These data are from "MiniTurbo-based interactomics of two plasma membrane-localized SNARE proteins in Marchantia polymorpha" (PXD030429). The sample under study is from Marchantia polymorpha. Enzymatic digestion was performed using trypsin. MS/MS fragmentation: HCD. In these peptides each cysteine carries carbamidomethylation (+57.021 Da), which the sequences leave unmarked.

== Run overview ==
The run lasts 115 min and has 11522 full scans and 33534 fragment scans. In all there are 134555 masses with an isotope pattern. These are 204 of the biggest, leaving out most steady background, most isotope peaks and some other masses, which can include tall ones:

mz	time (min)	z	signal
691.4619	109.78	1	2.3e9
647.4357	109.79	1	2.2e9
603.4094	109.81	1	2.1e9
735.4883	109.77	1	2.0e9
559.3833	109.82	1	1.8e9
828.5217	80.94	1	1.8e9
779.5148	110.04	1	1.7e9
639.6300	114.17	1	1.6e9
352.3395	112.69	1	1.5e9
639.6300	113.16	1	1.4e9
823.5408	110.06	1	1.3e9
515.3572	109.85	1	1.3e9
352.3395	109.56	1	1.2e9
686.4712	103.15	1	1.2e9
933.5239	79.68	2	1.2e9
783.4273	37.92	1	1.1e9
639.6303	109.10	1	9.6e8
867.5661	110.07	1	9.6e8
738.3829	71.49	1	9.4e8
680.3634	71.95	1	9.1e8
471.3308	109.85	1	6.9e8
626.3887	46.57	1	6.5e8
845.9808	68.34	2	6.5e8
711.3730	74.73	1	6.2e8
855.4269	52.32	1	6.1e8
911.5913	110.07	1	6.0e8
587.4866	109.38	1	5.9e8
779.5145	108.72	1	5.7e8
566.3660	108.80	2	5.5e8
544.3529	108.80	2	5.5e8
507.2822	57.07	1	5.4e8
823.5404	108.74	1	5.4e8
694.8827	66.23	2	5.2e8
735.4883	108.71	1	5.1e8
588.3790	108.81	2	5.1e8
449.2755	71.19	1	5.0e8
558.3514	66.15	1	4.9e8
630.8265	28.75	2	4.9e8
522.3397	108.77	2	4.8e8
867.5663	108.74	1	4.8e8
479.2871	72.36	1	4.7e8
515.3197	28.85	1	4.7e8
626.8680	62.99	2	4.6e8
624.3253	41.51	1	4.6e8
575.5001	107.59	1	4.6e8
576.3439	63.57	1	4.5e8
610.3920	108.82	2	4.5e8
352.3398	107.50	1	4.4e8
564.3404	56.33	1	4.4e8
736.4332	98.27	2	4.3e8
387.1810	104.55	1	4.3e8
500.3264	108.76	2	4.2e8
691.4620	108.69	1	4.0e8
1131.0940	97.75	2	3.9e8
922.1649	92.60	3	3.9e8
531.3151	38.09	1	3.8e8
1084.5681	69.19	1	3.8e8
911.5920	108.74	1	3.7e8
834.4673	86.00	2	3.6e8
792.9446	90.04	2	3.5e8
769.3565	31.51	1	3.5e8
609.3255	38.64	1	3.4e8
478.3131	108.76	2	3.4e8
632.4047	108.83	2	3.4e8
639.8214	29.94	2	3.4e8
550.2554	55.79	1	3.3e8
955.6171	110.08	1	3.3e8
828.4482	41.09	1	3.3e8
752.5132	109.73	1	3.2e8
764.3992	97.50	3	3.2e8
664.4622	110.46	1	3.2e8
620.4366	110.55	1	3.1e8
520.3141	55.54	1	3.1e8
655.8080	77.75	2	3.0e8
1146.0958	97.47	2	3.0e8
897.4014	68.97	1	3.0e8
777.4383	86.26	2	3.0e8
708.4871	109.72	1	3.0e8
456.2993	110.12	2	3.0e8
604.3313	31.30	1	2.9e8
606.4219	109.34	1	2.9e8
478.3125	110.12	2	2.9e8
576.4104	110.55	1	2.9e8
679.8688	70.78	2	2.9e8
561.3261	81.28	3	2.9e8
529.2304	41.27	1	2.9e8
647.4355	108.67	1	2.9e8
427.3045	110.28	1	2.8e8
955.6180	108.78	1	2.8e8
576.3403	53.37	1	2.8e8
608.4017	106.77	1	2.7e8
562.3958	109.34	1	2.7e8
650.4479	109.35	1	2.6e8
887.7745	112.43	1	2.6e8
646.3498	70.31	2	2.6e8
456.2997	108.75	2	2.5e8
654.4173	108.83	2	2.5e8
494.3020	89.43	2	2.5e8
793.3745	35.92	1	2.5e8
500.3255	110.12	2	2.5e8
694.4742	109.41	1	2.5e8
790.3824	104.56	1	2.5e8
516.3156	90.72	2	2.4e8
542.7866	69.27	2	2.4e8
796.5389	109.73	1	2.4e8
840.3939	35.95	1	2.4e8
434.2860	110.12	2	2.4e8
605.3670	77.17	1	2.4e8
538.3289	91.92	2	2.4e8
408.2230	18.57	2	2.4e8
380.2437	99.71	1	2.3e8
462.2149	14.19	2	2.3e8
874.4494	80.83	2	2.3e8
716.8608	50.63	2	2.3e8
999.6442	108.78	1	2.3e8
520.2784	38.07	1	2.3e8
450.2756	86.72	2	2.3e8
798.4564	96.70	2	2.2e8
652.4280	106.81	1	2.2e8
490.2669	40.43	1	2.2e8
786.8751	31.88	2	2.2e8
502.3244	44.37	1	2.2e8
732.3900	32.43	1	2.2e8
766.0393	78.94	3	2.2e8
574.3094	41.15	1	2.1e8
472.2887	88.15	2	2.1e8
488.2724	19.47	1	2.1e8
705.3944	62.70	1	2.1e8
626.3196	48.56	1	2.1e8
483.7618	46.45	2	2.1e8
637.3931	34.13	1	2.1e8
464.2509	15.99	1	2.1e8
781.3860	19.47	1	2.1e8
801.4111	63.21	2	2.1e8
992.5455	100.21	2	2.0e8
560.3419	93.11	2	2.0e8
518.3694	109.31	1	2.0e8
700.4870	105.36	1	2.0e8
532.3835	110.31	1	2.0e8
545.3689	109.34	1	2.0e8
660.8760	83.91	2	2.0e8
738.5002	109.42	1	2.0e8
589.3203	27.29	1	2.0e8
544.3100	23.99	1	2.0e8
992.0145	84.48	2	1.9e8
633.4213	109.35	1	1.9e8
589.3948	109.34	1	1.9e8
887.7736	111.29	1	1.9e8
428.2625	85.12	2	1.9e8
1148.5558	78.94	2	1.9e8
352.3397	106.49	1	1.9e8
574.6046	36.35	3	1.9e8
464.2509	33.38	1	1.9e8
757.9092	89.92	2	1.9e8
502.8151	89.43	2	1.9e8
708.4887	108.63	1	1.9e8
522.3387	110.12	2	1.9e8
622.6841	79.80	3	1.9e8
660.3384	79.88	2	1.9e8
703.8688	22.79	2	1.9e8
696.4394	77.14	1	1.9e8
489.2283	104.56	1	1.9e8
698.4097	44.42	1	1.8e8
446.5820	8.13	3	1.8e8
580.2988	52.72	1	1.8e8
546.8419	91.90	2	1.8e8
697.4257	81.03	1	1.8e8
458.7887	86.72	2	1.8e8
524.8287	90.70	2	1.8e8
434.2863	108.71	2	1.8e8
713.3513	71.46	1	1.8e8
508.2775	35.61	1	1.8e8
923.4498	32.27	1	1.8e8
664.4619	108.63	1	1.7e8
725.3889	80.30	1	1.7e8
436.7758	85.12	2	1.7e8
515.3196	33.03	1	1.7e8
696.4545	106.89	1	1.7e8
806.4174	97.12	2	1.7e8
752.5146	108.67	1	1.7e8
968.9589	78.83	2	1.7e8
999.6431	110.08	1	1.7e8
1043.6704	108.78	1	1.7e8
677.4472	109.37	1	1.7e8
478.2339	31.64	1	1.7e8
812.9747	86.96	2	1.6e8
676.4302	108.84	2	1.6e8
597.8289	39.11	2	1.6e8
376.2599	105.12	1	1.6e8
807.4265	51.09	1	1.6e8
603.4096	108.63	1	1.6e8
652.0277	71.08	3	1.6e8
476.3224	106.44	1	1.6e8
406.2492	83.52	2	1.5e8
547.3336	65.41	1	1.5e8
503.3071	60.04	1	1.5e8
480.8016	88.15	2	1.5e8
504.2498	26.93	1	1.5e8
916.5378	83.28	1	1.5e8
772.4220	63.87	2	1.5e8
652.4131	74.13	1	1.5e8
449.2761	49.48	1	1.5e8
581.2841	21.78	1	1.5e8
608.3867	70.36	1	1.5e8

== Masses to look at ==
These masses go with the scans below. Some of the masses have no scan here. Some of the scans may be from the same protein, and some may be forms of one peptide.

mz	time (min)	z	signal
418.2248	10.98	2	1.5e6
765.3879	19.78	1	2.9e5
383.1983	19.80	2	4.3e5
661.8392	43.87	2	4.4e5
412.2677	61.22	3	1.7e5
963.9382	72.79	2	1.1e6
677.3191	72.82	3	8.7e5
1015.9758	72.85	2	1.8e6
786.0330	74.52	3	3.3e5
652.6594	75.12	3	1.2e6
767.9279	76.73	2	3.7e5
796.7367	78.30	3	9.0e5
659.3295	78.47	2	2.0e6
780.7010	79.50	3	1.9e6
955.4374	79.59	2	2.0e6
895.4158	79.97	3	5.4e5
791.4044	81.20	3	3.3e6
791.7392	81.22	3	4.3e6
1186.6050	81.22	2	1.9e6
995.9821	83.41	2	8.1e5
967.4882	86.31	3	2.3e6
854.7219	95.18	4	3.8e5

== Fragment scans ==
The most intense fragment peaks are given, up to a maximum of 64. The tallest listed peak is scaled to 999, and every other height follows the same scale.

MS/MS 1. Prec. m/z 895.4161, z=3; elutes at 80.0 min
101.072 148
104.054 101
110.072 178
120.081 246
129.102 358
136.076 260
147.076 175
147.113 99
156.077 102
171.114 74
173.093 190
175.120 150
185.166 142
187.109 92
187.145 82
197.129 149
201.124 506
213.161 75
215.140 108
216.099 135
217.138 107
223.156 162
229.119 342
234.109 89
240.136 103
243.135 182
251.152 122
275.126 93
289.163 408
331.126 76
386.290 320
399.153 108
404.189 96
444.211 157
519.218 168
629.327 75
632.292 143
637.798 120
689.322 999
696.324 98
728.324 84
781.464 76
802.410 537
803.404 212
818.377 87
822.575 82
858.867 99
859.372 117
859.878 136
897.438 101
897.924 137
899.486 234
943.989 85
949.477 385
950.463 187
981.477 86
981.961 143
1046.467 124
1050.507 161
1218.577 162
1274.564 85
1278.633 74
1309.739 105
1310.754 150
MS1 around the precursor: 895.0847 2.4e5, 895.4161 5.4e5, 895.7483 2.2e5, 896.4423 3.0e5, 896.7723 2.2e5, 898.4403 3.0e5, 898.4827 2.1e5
Explained peaks: 175.120 y1; 289.163 y2; 404.189 y3; 519.218 y4; 632.292 y5; 689.322 y6; 802.410 y7; 949.477 y8; 229.119 b2; 444.211 b4; 1046.467 b10; 637.798 b12^2+; 696.324 y12-H2O^2+; 859.372 b16-NH3^2+; 201.124 a2; 171.114 internal LG; 187.145 internal LT-CO; 197.129 internal LT-H2O; 215.140 internal LT; 216.099 internal TN; 331.126 internal TND; 101.072 imm. Q; 104.054 imm. M; 120.081 imm. F; 859.878 b16-NH3^2+ iso1
Possible sequences:
* DLTNDSKGSQLDMNNTFLGLDDNR as its M+1 isotope: firm, 98%
Source protein: Uncharacterized protein (AXG93_3253s1090, A0A176WQE4)

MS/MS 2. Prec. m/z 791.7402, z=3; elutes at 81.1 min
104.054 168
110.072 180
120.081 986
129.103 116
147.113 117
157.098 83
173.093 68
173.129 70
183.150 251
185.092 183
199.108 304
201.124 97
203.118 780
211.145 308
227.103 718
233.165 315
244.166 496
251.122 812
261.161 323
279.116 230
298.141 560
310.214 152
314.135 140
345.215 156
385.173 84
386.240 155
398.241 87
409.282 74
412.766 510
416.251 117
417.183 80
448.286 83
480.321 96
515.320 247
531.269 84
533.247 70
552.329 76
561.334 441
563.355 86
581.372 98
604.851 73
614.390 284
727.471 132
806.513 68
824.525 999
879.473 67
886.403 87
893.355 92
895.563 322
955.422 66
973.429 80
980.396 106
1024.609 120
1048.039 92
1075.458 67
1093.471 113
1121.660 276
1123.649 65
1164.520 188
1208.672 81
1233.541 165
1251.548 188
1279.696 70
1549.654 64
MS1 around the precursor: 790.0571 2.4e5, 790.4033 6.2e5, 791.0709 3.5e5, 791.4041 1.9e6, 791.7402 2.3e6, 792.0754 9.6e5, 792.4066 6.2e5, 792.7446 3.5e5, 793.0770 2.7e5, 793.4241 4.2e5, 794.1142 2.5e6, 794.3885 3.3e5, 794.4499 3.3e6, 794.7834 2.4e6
Explained peaks: 147.113 y1; 244.166 y2; 345.215 y3; 416.251 y4; 515.320 y5; 614.390 y6; 727.471 y7; 824.525 y8; 412.766 y8^2+; 895.563 y9; 448.286 y9^2+; 1024.609 y10; 1121.660 y11; 561.334 y11^2+; 604.851 y12^2+; 279.116 b2; 893.355 b7; 980.396 b8; 1093.471 b9; 1164.520 b10; 1251.548 b11; 129.103 y1-H2O; 398.241 y4-H2O; 806.513 y8-H2O; 552.329 y11-H2O^2+; 1233.541 b11-H2O; 251.122 a2; 157.098 internal SP-CO; 173.093 internal AT; 173.129 internal SI-CO; 183.150 internal PL-CO; 185.092 internal SP; 199.108 internal TP; 201.124 internal SI; 211.145 internal PL; 227.103 internal PE; 298.141 internal PEA; 310.214 internal PLV; 314.135 internal SPE; 385.173 internal ASPE; 409.282 internal PLVV; 480.321 internal PLVVA; 104.054 imm. M; 110.072 imm. H; 120.081 imm. F
Possible sequences:
* FMNDTFHSIASPEAPLVVATPK as its M+1 isotope: firm, 99%
Source protein: Uncharacterized protein (AXG93_3253s1090, A0A176WQE4)

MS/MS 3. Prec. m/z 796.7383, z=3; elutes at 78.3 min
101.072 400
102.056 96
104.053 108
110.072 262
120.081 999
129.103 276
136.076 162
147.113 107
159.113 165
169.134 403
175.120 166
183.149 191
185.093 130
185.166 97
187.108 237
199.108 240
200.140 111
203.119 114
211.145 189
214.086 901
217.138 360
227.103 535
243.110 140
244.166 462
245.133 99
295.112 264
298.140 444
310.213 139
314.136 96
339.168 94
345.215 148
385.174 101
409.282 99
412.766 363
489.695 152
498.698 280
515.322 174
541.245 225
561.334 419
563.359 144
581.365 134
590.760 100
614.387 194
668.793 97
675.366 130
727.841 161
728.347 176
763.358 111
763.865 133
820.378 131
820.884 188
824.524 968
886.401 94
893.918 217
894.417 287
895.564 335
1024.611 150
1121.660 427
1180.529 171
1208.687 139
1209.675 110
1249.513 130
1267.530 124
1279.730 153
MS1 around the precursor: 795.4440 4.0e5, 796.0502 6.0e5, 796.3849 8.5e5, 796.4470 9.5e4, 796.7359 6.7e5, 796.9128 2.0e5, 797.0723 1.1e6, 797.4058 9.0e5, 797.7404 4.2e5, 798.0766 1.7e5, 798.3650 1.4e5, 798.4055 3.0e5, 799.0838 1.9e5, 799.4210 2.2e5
Explained peaks: 147.113 y1; 244.166 y2; 345.215 y3; 515.322 y5; 614.387 y6; 824.524 y8; 412.766 y8^2+; 895.564 y9; 1024.611 y10; 1121.660 y11; 561.334 y11^2+; 1208.687 y12; 1279.730 y13; 295.112 b2; 498.698 b8^2+; 590.760 b10^2+; 129.103 y1-H2O; 489.695 b8-H2O^2+; 183.149 internal PL-CO; 185.093 internal SP; 199.108 internal TP; 211.145 internal PL; 227.103 internal PE; 298.140 internal PEA; 310.213 internal PLV; 314.136 internal SPE; 385.174 internal ASPE; 409.282 internal PLVV; 581.365 internal PLVVAT; 102.056 imm. E; 104.053 imm. M; 110.072 imm. H; 120.081 imm. F
Possible sequences:
* FM(ox)NDTFHSIASPEAPLVVATPK: firm, 99%
Source protein: Uncharacterized protein (AXG93_3253s1090, A0A176WQE4)

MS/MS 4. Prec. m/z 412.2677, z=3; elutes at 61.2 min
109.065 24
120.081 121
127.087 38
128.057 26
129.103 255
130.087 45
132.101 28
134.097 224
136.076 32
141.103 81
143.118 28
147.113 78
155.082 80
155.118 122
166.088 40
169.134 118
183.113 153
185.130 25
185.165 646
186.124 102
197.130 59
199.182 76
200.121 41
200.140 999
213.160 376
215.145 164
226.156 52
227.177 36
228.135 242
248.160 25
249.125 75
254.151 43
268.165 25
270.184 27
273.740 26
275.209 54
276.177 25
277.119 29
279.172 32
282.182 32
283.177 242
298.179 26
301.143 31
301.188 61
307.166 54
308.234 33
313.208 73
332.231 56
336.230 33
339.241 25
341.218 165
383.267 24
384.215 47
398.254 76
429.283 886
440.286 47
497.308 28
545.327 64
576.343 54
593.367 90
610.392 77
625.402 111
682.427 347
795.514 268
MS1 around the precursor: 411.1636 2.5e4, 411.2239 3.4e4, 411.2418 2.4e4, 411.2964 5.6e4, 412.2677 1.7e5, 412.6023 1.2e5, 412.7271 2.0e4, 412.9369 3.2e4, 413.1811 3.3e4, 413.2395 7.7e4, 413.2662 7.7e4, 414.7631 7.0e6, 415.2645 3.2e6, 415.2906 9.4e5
Explained peaks: 147.113 y1; 275.209 y2; 332.231 y3; 429.283 y4; 215.145 y4^2+; 625.402 y6; 313.208 y6^2+; 682.427 y7; 795.514 y8; 398.254 y8^2+; 228.135 b2; 341.218 b3; 440.286 b4; 610.392 b6; 129.103 y1-H2O; 130.087 y1-NH3; 593.367 b6-NH3; 200.140 a2; 127.087 internal GP-CO; 155.082 internal GP; 169.134 internal PV-CO; 185.165 internal LV-CO; 186.124 internal GK; 197.130 internal PV; 199.182 internal IL-CO; 213.160 internal LV; 227.177 internal IL; 254.151 internal GPV; 268.165 internal IGP; 270.184 internal VIG; 283.177 internal PGK; 383.267 internal LVIG
Possible sequences:
* NILVIGPVPGKK: firm, 99%
Source protein: Cytochrome f (petA, P06246)

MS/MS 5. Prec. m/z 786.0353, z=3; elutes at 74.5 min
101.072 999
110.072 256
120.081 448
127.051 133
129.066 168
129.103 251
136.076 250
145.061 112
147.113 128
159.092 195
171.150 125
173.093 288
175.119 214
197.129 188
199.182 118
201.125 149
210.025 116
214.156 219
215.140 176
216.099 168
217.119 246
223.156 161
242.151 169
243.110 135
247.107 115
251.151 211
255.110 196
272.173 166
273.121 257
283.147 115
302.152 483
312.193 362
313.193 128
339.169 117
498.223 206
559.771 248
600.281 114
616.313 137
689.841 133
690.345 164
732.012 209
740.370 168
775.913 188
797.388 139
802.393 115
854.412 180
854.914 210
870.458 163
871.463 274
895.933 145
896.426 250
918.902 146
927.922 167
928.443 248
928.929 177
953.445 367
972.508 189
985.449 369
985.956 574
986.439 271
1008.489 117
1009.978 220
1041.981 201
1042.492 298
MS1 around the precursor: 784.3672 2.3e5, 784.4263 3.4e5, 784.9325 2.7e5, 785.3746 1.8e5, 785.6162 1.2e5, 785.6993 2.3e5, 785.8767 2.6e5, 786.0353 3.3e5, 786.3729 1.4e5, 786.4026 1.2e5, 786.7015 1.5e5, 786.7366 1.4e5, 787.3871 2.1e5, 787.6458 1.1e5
Explained peaks: 175.119 y1; 559.771 y9^2+; 616.313 y10^2+; 689.841 y11^2+; 740.370 y12^2+; 797.388 y13^2+; 854.412 y14^2+; 927.922 y15^2+; 985.449 y16^2+; 1041.981 y17^2+; 145.061 b2; 273.121 b3; 895.933 y15-CH4SO^2+; 953.445 y16-CH4SO^2+; 127.051 b2-H2O; 255.110 b3-H2O; 101.072 imm. Q; 120.081 imm. F; 690.345 y11^2+ iso1; 854.914 y14^2+ iso1; 985.956 y16^2+ iso1
Possible sequences:
* GSQLDM(ox)NNTFLGLDDNRLCR as its M+1 isotope: firm, 99%
Source protein: Uncharacterized protein (AXG93_3253s1090, A0A176WQE4)

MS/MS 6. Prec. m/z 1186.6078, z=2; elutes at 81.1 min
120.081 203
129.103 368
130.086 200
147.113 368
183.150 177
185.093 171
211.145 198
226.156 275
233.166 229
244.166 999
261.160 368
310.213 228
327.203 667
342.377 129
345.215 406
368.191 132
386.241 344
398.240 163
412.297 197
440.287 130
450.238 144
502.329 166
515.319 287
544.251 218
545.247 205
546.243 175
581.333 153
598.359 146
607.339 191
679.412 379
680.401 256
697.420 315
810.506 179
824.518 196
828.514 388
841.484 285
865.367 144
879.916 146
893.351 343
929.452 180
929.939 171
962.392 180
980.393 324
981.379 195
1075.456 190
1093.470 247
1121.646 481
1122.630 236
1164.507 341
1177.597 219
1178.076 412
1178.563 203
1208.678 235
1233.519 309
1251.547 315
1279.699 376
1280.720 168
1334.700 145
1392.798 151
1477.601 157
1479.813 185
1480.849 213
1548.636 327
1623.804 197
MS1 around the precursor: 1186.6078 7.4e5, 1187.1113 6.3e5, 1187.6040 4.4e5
Relative to scan 3, the neutral mass is about 15.99 Da lighter. Shared peaks include that scan's y1, y2, y3, y5, y8, y11 and y12.
Explained peaks: 147.113 y1; 244.166 y2; 345.215 y3; 515.319 y5; 824.518 y8; 1121.646 y11; 1208.678 y12; 1392.798 y14; 1479.813 y15; 893.351 b7; 980.393 b8; 1093.470 b9; 1164.507 b10; 1251.547 b11; 879.916 b16^2+; 929.452 b17^2+; 129.103 y1-H2O; 130.086 y1-NH3; 226.156 y2-H2O; 327.203 y3-H2O; 398.240 y4-H2O; 962.392 b8-H2O; 1075.456 b9-H2O; 1233.519 b11-H2O; 865.367 a7; 1177.597 prec-H2O^2+; 1178.076 prec-NH3^2+; 183.150 internal PL-CO; 185.093 internal SP; 211.145 internal PL; 310.213 internal PLV; 607.339 internal PEAPLV; 120.081 imm. F
Possible sequences:
* FMNDTFHSIASPEAPLVVATPK: firm, 99%
Source protein: Uncharacterized protein (AXG93_3253s1090, A0A176WQE4)

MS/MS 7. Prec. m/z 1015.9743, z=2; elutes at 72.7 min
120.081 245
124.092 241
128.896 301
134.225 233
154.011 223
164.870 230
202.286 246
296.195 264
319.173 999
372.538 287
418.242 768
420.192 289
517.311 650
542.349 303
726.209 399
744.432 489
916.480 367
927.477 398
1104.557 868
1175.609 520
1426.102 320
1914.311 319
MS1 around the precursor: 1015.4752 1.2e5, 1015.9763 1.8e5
Explained peaks: 319.173 y3; 418.242 y4; 517.311 y5; 744.432 y8; 916.480 y10; 1104.557 y12; 1175.609 y13; 420.192 b4; 120.081 imm. F
Possible sequences:
* GTNFQCFASTGDGAVVVGSR as its M+1 isotope: good, 90%
Source protein: Uncharacterized protein (AXG93_3253s1090, A0A176WQE4)

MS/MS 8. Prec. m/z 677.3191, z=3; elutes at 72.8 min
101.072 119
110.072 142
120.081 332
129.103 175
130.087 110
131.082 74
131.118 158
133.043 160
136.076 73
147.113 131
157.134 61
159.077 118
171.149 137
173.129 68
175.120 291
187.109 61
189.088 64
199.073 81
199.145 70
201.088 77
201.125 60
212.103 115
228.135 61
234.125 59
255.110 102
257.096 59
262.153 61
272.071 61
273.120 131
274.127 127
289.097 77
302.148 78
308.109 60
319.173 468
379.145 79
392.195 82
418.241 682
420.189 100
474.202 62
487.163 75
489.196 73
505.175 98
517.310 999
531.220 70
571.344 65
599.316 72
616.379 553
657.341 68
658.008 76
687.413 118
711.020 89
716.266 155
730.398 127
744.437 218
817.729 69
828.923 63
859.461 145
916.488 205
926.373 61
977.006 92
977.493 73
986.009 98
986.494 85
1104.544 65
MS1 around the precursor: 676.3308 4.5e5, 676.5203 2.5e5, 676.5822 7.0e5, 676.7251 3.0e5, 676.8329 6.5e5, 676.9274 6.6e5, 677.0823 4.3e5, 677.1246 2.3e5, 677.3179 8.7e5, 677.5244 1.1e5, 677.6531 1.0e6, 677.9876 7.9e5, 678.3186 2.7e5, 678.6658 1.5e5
Explained peaks: 175.120 y1; 262.153 y2; 319.173 y3; 418.241 y4; 517.310 y5; 616.379 y6; 687.413 y7; 744.437 y8; 859.461 y9; 916.488 y10; 159.077 b2; 273.120 b3; 420.189 b4; 302.148 y3-NH3; 255.110 b3-H2O; 531.220 b5-NH3; 131.082 a2; 392.195 a4; 171.149 internal VV-CO; 189.088 internal ST; 199.145 internal VV; 228.135 internal GAV; 289.097 internal QC; 308.109 internal CF; 379.145 internal CFA; 101.072 imm. Q; 120.081 imm. F; 133.043 imm. C(cam)
Possible sequences:
* GTNFQCFASTGDGAVVVGSR: firm, 99%
Source protein: Uncharacterized protein (AXG93_3253s1090, A0A176WQE4)

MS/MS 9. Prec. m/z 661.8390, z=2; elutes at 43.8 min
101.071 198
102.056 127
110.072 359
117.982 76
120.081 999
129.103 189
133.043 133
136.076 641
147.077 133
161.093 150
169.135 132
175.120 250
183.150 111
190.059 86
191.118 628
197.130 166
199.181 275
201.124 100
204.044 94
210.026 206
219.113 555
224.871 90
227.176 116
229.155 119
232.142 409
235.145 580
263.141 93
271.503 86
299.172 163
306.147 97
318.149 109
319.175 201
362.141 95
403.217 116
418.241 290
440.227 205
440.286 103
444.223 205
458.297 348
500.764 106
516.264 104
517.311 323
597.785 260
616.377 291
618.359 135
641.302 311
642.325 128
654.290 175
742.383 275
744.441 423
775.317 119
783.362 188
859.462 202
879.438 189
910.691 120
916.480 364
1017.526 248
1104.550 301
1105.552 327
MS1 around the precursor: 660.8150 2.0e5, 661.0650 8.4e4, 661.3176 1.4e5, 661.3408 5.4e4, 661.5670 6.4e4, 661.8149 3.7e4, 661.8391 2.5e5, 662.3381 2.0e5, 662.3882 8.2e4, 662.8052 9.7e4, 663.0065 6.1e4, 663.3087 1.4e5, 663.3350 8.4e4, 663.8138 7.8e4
Against scan 8, the neutral mass is about 707.27 Da lighter. Shared peaks include that scan's y1, y3, y4, y5, y6, y8, y9 and y10.
Explained peaks: 175.120 y1; 319.175 y3; 418.241 y4; 517.311 y5; 616.377 y6; 744.441 y8; 859.462 y9; 916.480 y10; 1017.526 y11; 1104.550 y12; 219.113 b2; 306.147 b3; 500.764 y11-NH3^2+; 191.118 a2; 120.081 imm. F; 1105.552 y12 iso1
Possible sequences:
* FASTGDGAVVVGSR: firm, 99%
Source protein: Uncharacterized protein (AXG93_3253s1090, A0A176WQE4)

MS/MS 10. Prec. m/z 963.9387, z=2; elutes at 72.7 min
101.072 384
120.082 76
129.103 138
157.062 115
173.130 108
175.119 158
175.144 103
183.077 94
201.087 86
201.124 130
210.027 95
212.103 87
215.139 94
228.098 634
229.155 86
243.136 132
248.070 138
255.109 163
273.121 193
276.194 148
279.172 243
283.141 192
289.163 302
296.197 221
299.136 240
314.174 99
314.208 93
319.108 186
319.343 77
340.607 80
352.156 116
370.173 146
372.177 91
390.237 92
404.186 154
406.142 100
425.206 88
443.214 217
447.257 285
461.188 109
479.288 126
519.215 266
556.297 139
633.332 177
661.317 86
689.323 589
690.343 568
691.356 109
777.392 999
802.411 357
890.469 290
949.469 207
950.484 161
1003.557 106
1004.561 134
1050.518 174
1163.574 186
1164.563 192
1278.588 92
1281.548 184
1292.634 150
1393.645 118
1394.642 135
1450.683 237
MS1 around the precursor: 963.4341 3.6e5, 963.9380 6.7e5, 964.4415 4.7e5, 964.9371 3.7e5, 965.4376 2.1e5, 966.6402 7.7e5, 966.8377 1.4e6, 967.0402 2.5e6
Explained peaks: 175.119 y1; 289.163 y2; 404.186 y3; 519.215 y4; 689.323 y6; 802.411 y7; 949.469 y8; 1050.518 y9; 1164.563 y10; 1278.588 y11; 273.121 b3; 255.109 b3-H2O; 101.072 imm. Q; 120.082 imm. F
Possible sequences:
* GSQLDM(ox)NNTFLGLDDNR as its M+1 isotope: firm, 99%
Source protein: Uncharacterized protein (AXG93_3253s1090, A0A176WQE4)

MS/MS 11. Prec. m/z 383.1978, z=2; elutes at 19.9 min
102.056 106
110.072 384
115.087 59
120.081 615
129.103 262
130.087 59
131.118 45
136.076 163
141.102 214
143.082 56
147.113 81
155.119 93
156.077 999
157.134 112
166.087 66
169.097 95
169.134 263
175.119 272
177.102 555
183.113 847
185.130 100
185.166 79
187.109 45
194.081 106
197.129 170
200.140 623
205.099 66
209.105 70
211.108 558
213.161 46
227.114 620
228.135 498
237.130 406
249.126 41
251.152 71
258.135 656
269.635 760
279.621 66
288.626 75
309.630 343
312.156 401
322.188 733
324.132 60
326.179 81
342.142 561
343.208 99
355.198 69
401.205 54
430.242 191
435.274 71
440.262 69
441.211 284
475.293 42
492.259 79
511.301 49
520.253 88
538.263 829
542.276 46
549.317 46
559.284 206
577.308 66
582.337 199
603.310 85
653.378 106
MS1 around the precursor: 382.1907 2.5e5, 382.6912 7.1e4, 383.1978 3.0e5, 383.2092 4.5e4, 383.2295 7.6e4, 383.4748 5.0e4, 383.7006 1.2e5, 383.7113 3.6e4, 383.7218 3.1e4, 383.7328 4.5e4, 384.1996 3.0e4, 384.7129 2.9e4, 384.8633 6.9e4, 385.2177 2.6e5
Explained peaks: 156.077 y1; 227.114 y2; 342.142 y3; 441.211 y4; 538.263 y5; 269.635 y5^2+; 228.135 b2; 209.105 y2-H2O; 324.132 y3-H2O; 520.253 y5-H2O; 211.108 b2-NH3; 200.140 a2; 169.134 internal PV-CO; 197.129 internal PV; 312.156 internal PVD; 110.072 imm. H
Possible sequences:
* LNPVDAH: firm, 99%
Source protein: Uncharacterized protein (AXG93_3253s1090, A0A176WQE4)

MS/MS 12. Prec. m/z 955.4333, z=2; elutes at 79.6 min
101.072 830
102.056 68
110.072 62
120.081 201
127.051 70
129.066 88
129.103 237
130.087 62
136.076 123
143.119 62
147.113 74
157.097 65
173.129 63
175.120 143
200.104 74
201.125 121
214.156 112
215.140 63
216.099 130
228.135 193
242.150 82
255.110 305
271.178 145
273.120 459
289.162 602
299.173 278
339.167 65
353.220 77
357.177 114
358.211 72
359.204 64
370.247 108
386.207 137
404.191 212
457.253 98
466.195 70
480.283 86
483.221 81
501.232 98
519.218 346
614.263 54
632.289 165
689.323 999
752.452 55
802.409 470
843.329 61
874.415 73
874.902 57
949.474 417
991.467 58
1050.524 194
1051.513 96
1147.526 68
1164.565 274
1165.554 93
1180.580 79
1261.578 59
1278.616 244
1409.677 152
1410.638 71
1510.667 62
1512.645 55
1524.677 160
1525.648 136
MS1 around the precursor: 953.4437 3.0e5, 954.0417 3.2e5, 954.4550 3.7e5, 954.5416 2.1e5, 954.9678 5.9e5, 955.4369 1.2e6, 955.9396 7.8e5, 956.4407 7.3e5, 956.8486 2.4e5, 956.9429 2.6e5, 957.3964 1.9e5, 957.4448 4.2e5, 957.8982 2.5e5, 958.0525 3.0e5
Explained peaks: 175.120 y1; 289.162 y2; 404.191 y3; 519.218 y4; 689.323 y6; 802.409 y7; 949.474 y8; 1050.524 y9; 1164.565 y10; 1278.616 y11; 1524.677 y13; 273.120 b3; 386.207 b4; 501.232 b5; 1261.578 y11-NH3; 874.415 y15-H2O^2+; 874.902 y15-NH3^2+; 127.051 b2-H2O; 255.110 b3-H2O; 483.221 b5-H2O; 614.263 b6-H2O; 843.329 b8-NH3; 358.211 a4; 214.156 internal QL-CO; 216.099 internal SQ; 242.150 internal QL; 357.177 internal QLD; 101.072 imm. Q; 120.081 imm. F
Possible sequences:
* GSQLDMNNTFLGLDDNR: good, 90%
Source protein: Uncharacterized protein (AXG93_3253s1090, A0A176WQE4)

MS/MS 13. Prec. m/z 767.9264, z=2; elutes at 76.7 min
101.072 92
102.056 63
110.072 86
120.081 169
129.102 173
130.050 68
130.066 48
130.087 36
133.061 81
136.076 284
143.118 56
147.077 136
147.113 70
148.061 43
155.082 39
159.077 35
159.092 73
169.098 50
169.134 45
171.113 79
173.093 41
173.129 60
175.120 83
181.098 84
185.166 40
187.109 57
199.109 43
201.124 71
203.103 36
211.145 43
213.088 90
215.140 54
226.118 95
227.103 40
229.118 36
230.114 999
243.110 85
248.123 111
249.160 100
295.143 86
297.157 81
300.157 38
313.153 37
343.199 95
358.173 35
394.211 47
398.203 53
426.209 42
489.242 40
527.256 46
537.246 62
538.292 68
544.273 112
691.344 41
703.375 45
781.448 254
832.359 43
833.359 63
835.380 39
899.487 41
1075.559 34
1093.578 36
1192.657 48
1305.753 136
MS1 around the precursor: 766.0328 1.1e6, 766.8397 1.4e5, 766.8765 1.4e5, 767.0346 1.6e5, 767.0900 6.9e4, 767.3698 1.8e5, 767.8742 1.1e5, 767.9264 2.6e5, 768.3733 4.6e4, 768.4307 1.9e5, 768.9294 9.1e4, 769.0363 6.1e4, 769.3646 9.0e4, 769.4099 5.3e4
Explained peaks: 133.061 y1; 230.114 y2; 343.199 y3; 781.448 b7; 1093.578 b10; 1192.657 b11; 1305.753 b12; 213.088 y2-NH3; 538.292 b10-H2O^2+; 295.143 internal PQS-H2O; 313.153 internal PQS; 101.072 imm. Q; 102.056 imm. E
Possible sequences:
* KPVDIEVPQSVLPN: fair, 70%
Source protein: Cytochrome f (petA, P06246), if the peptide is right

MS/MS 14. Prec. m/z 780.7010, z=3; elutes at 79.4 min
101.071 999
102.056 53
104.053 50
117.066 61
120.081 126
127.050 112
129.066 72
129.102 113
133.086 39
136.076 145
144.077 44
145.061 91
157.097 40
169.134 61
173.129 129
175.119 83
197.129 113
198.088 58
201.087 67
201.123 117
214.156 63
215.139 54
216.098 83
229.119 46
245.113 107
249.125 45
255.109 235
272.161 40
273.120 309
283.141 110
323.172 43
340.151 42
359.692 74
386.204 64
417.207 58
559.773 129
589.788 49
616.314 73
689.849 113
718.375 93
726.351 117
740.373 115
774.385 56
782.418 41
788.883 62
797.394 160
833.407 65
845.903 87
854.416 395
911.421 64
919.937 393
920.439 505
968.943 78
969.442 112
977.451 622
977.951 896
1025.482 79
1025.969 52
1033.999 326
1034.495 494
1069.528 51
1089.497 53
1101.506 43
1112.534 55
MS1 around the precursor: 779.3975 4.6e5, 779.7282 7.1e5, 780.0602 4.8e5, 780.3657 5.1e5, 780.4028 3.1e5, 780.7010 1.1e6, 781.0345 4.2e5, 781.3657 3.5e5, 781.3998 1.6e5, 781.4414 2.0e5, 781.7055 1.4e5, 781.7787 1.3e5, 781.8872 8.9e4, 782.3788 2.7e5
Explained peaks: 175.119 y1; 718.375 y5; 359.692 y5^2+; 833.407 y6; 417.207 y6^2+; 559.773 y9^2+; 616.314 y10^2+; 689.849 y11^2+; 740.373 y12^2+; 797.394 y13^2+; 854.416 y14^2+; 919.937 y15^2+; 977.451 y16^2+; 1033.999 y17^2+; 145.061 b2; 273.120 b3; 386.204 b4; 1101.506 y9-NH3; 788.883 y13-NH3^2+; 845.903 y14-NH3^2+; 911.421 y15-NH3^2+; 968.943 y16-NH3^2+; 1025.482 y17-NH3^2+; 127.050 b2-H2O; 255.109 b3-H2O; 117.066 a2; 198.088 internal SQ-H2O; 201.123 internal LD-CO; 216.098 internal SQ; 229.119 internal LD; 249.125 internal TF; 101.071 imm. Q; 104.053 imm. M; 120.081 imm. F; 920.439 y15^2+ iso1; 969.442 y16-NH3^2+ iso1; 977.951 y16^2+ iso1; 1034.495 y17^2+ iso1
Possible sequences:
* GSQLDMNNTFLGLDDNRLCR as its M+1 isotope: firm, 99%
Source protein: Uncharacterized protein (AXG93_3253s1090, A0A176WQE4)

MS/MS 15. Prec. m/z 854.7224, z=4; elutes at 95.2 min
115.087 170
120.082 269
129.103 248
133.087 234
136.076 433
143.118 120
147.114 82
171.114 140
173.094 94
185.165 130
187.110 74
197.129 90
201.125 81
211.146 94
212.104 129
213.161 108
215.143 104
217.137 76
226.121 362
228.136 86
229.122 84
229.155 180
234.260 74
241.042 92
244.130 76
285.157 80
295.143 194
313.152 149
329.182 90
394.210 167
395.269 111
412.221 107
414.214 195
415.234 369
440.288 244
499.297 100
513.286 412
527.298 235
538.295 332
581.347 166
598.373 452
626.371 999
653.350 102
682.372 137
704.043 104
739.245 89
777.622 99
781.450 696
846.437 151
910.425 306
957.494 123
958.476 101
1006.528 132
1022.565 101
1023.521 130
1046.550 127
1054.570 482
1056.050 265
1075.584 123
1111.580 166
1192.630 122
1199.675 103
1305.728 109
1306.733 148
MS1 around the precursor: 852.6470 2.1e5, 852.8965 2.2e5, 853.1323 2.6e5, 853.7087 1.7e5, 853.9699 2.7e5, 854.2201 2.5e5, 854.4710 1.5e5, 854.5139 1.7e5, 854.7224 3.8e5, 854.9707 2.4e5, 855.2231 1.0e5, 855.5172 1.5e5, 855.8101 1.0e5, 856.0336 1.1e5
Explained peaks: 147.114 y1; 910.425 y7; 1023.521 y8; 1054.570 y18^2+; 682.372 b6; 781.450 b7; 1305.728 b12; 129.103 y1-H2O; 846.437 y7-CH4SO; 1022.565 y18-CH4SO^2+; 1075.584 b10-H2O; 538.295 b10-H2O^2+; 295.143 internal PQS-H2O; 313.152 internal PQS; 412.221 internal VPQS; 653.350 internal PVDIEV; 120.082 imm. F; 136.076 imm. Y; 1306.733 b12 iso1
Possible sequences:
* KPVDIEVPQSVLPNTVFEAVVKIPYDM(ox)QIK as its M+3 isotope: tentative, 60%
Source protein: Cytochrome f (petA, P06246), if the peptide is right

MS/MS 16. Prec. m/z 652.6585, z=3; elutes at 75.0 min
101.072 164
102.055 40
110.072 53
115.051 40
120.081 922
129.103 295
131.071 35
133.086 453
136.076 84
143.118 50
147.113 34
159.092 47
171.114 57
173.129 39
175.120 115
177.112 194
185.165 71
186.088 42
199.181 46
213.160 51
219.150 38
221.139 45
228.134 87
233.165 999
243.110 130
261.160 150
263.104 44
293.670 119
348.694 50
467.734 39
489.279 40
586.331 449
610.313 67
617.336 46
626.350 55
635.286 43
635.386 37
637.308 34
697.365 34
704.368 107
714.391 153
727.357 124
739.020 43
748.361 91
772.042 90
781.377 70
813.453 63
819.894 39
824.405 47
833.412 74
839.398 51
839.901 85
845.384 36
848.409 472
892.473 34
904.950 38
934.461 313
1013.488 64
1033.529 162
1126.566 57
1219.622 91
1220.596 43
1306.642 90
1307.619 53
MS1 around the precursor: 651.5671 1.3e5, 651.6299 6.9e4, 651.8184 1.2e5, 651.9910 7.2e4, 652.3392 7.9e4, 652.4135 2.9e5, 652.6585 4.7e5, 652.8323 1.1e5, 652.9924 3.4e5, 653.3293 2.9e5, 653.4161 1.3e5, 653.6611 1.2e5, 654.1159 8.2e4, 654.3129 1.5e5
Explained peaks: 175.120 y1; 617.336 y5; 704.368 y6; 833.412 y7; 934.461 y8; 467.734 y8^2+; 1033.529 y9; 610.313 y10^2+; 1306.642 y11; 727.357 y12^2+; 819.894 y14^2+; 848.409 y15^2+; 904.950 y16^2+; 261.160 b2; 839.398 y15-H2O^2+; 839.901 y15-NH3^2+; 233.165 a2; 115.051 internal GG; 143.118 internal IG-CO; 171.114 internal IG; 186.088 internal GQ; 228.134 internal IGG; 243.110 internal GGQ; 101.072 imm. Q; 102.055 imm. E; 120.081 imm. F; 159.092 imm. W
Possible sequences:
* FIGGQFSWVTESGKQER: firm, 99%
Source protein: Uncharacterized protein (AXG93_3253s1090, A0A176WQE4)

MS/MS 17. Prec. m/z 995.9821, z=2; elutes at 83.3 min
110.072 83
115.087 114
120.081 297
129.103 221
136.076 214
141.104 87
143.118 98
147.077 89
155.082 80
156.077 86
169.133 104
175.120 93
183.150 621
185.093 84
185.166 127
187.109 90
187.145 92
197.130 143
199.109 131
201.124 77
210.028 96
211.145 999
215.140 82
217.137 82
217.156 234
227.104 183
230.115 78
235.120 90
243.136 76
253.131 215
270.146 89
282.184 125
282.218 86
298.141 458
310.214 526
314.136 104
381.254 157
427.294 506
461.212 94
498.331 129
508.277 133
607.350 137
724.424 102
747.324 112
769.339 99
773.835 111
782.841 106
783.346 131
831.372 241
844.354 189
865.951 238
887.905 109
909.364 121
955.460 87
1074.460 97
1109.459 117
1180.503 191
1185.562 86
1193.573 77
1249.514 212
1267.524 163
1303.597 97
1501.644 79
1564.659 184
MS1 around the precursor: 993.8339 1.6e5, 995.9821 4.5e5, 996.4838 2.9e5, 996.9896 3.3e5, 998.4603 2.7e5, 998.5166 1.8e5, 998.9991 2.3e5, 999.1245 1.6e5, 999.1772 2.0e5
Explained peaks: 217.156 y2; 427.294 y4; 498.331 y5; 724.424 y7; 909.364 b7; 1109.459 b9; 1180.503 b10; 1267.524 b11; 747.324 b13^2+; 1564.659 b14; 782.841 b14^2+; 831.372 b15^2+; 887.905 b16^2+; 1249.514 b11-H2O; 773.835 b14-H2O^2+; 298.141 internal PEA; 310.214 internal PLV; 314.136 internal SPE; 508.277 internal PEAPL; 110.072 imm. H; 120.081 imm. F; 783.346 b14^2+ iso1
Possible sequences:
* FM(ox)NDTFHSIASPEAPLVV: good, 90%
Source protein: Uncharacterized protein (AXG93_3253s1090, A0A176WQE4)

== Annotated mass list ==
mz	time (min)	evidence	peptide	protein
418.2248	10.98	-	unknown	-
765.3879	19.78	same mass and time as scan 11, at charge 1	LNPVDAH	Uncharacterized protein (A0A176WQE4)
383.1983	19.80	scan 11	LNPVDAH	Uncharacterized protein (A0A176WQE4)
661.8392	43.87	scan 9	FASTGDGAVVVGSR	Uncharacterized protein (A0A176WQE4)
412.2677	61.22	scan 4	NILVIGPVPGKK	petA
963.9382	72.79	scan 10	GSQLDM(ox)NNTFLGLDDNR as its M+1 isotope	Uncharacterized protein (A0A176WQE4)
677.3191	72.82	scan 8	GTNFQCFASTGDGAVVVGSR	Uncharacterized protein (A0A176WQE4)
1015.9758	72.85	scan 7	GTNFQCFASTGDGAVVVGSR as its M+1 isotope	Uncharacterized protein (A0A176WQE4)
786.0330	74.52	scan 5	GSQLDM(ox)NNTFLGLDDNRLCR as its M+1 isotope	Uncharacterized protein (A0A176WQE4)
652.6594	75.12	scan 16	FIGGQFSWVTESGKQER	Uncharacterized protein (A0A176WQE4)
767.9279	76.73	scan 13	KPVDIEVPQSVLPN (uncertain)	petA, if the peptide is right
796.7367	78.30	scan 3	FM(ox)NDTFHSIASPEAPLVVATPK	Uncharacterized protein (A0A176WQE4)
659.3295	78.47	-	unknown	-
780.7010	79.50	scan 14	GSQLDMNNTFLGLDDNRLCR as its M+1 isotope	Uncharacterized protein (A0A176WQE4)
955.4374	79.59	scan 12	GSQLDMNNTFLGLDDNR	Uncharacterized protein (A0A176WQE4)
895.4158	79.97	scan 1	DLTNDSKGSQLDMNNTFLGLDDNR as its M+1 isotope	Uncharacterized protein (A0A176WQE4)
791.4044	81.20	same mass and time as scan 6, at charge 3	FMNDTFHSIASPEAPLVVATPK	Uncharacterized protein (A0A176WQE4)
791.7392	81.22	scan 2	FMNDTFHSIASPEAPLVVATPK as its M+1 isotope	Uncharacterized protein (A0A176WQE4)
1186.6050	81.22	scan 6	FMNDTFHSIASPEAPLVVATPK	Uncharacterized protein (A0A176WQE4)
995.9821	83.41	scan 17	FM(ox)NDTFHSIASPEAPLVV	Uncharacterized protein (A0A176WQE4)
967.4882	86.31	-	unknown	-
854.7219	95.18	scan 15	KPVDIEVPQSVLPNTVFEAVVKIPYDM(ox)QIK as its M+3 isotope (uncertain)	petA, if the peptide is right

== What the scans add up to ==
- Scans 1, 2, 3, 5, 6, 7, 8, 9, 10, 11, 12, 14, 16 and 17: 9 peptides of Uncharacterized protein (AXG93_3253s1090, A0A176WQE4). These scans cover residues 360-386, 415-434, 514-520, 527-543 and 595-616 of its 623 residues.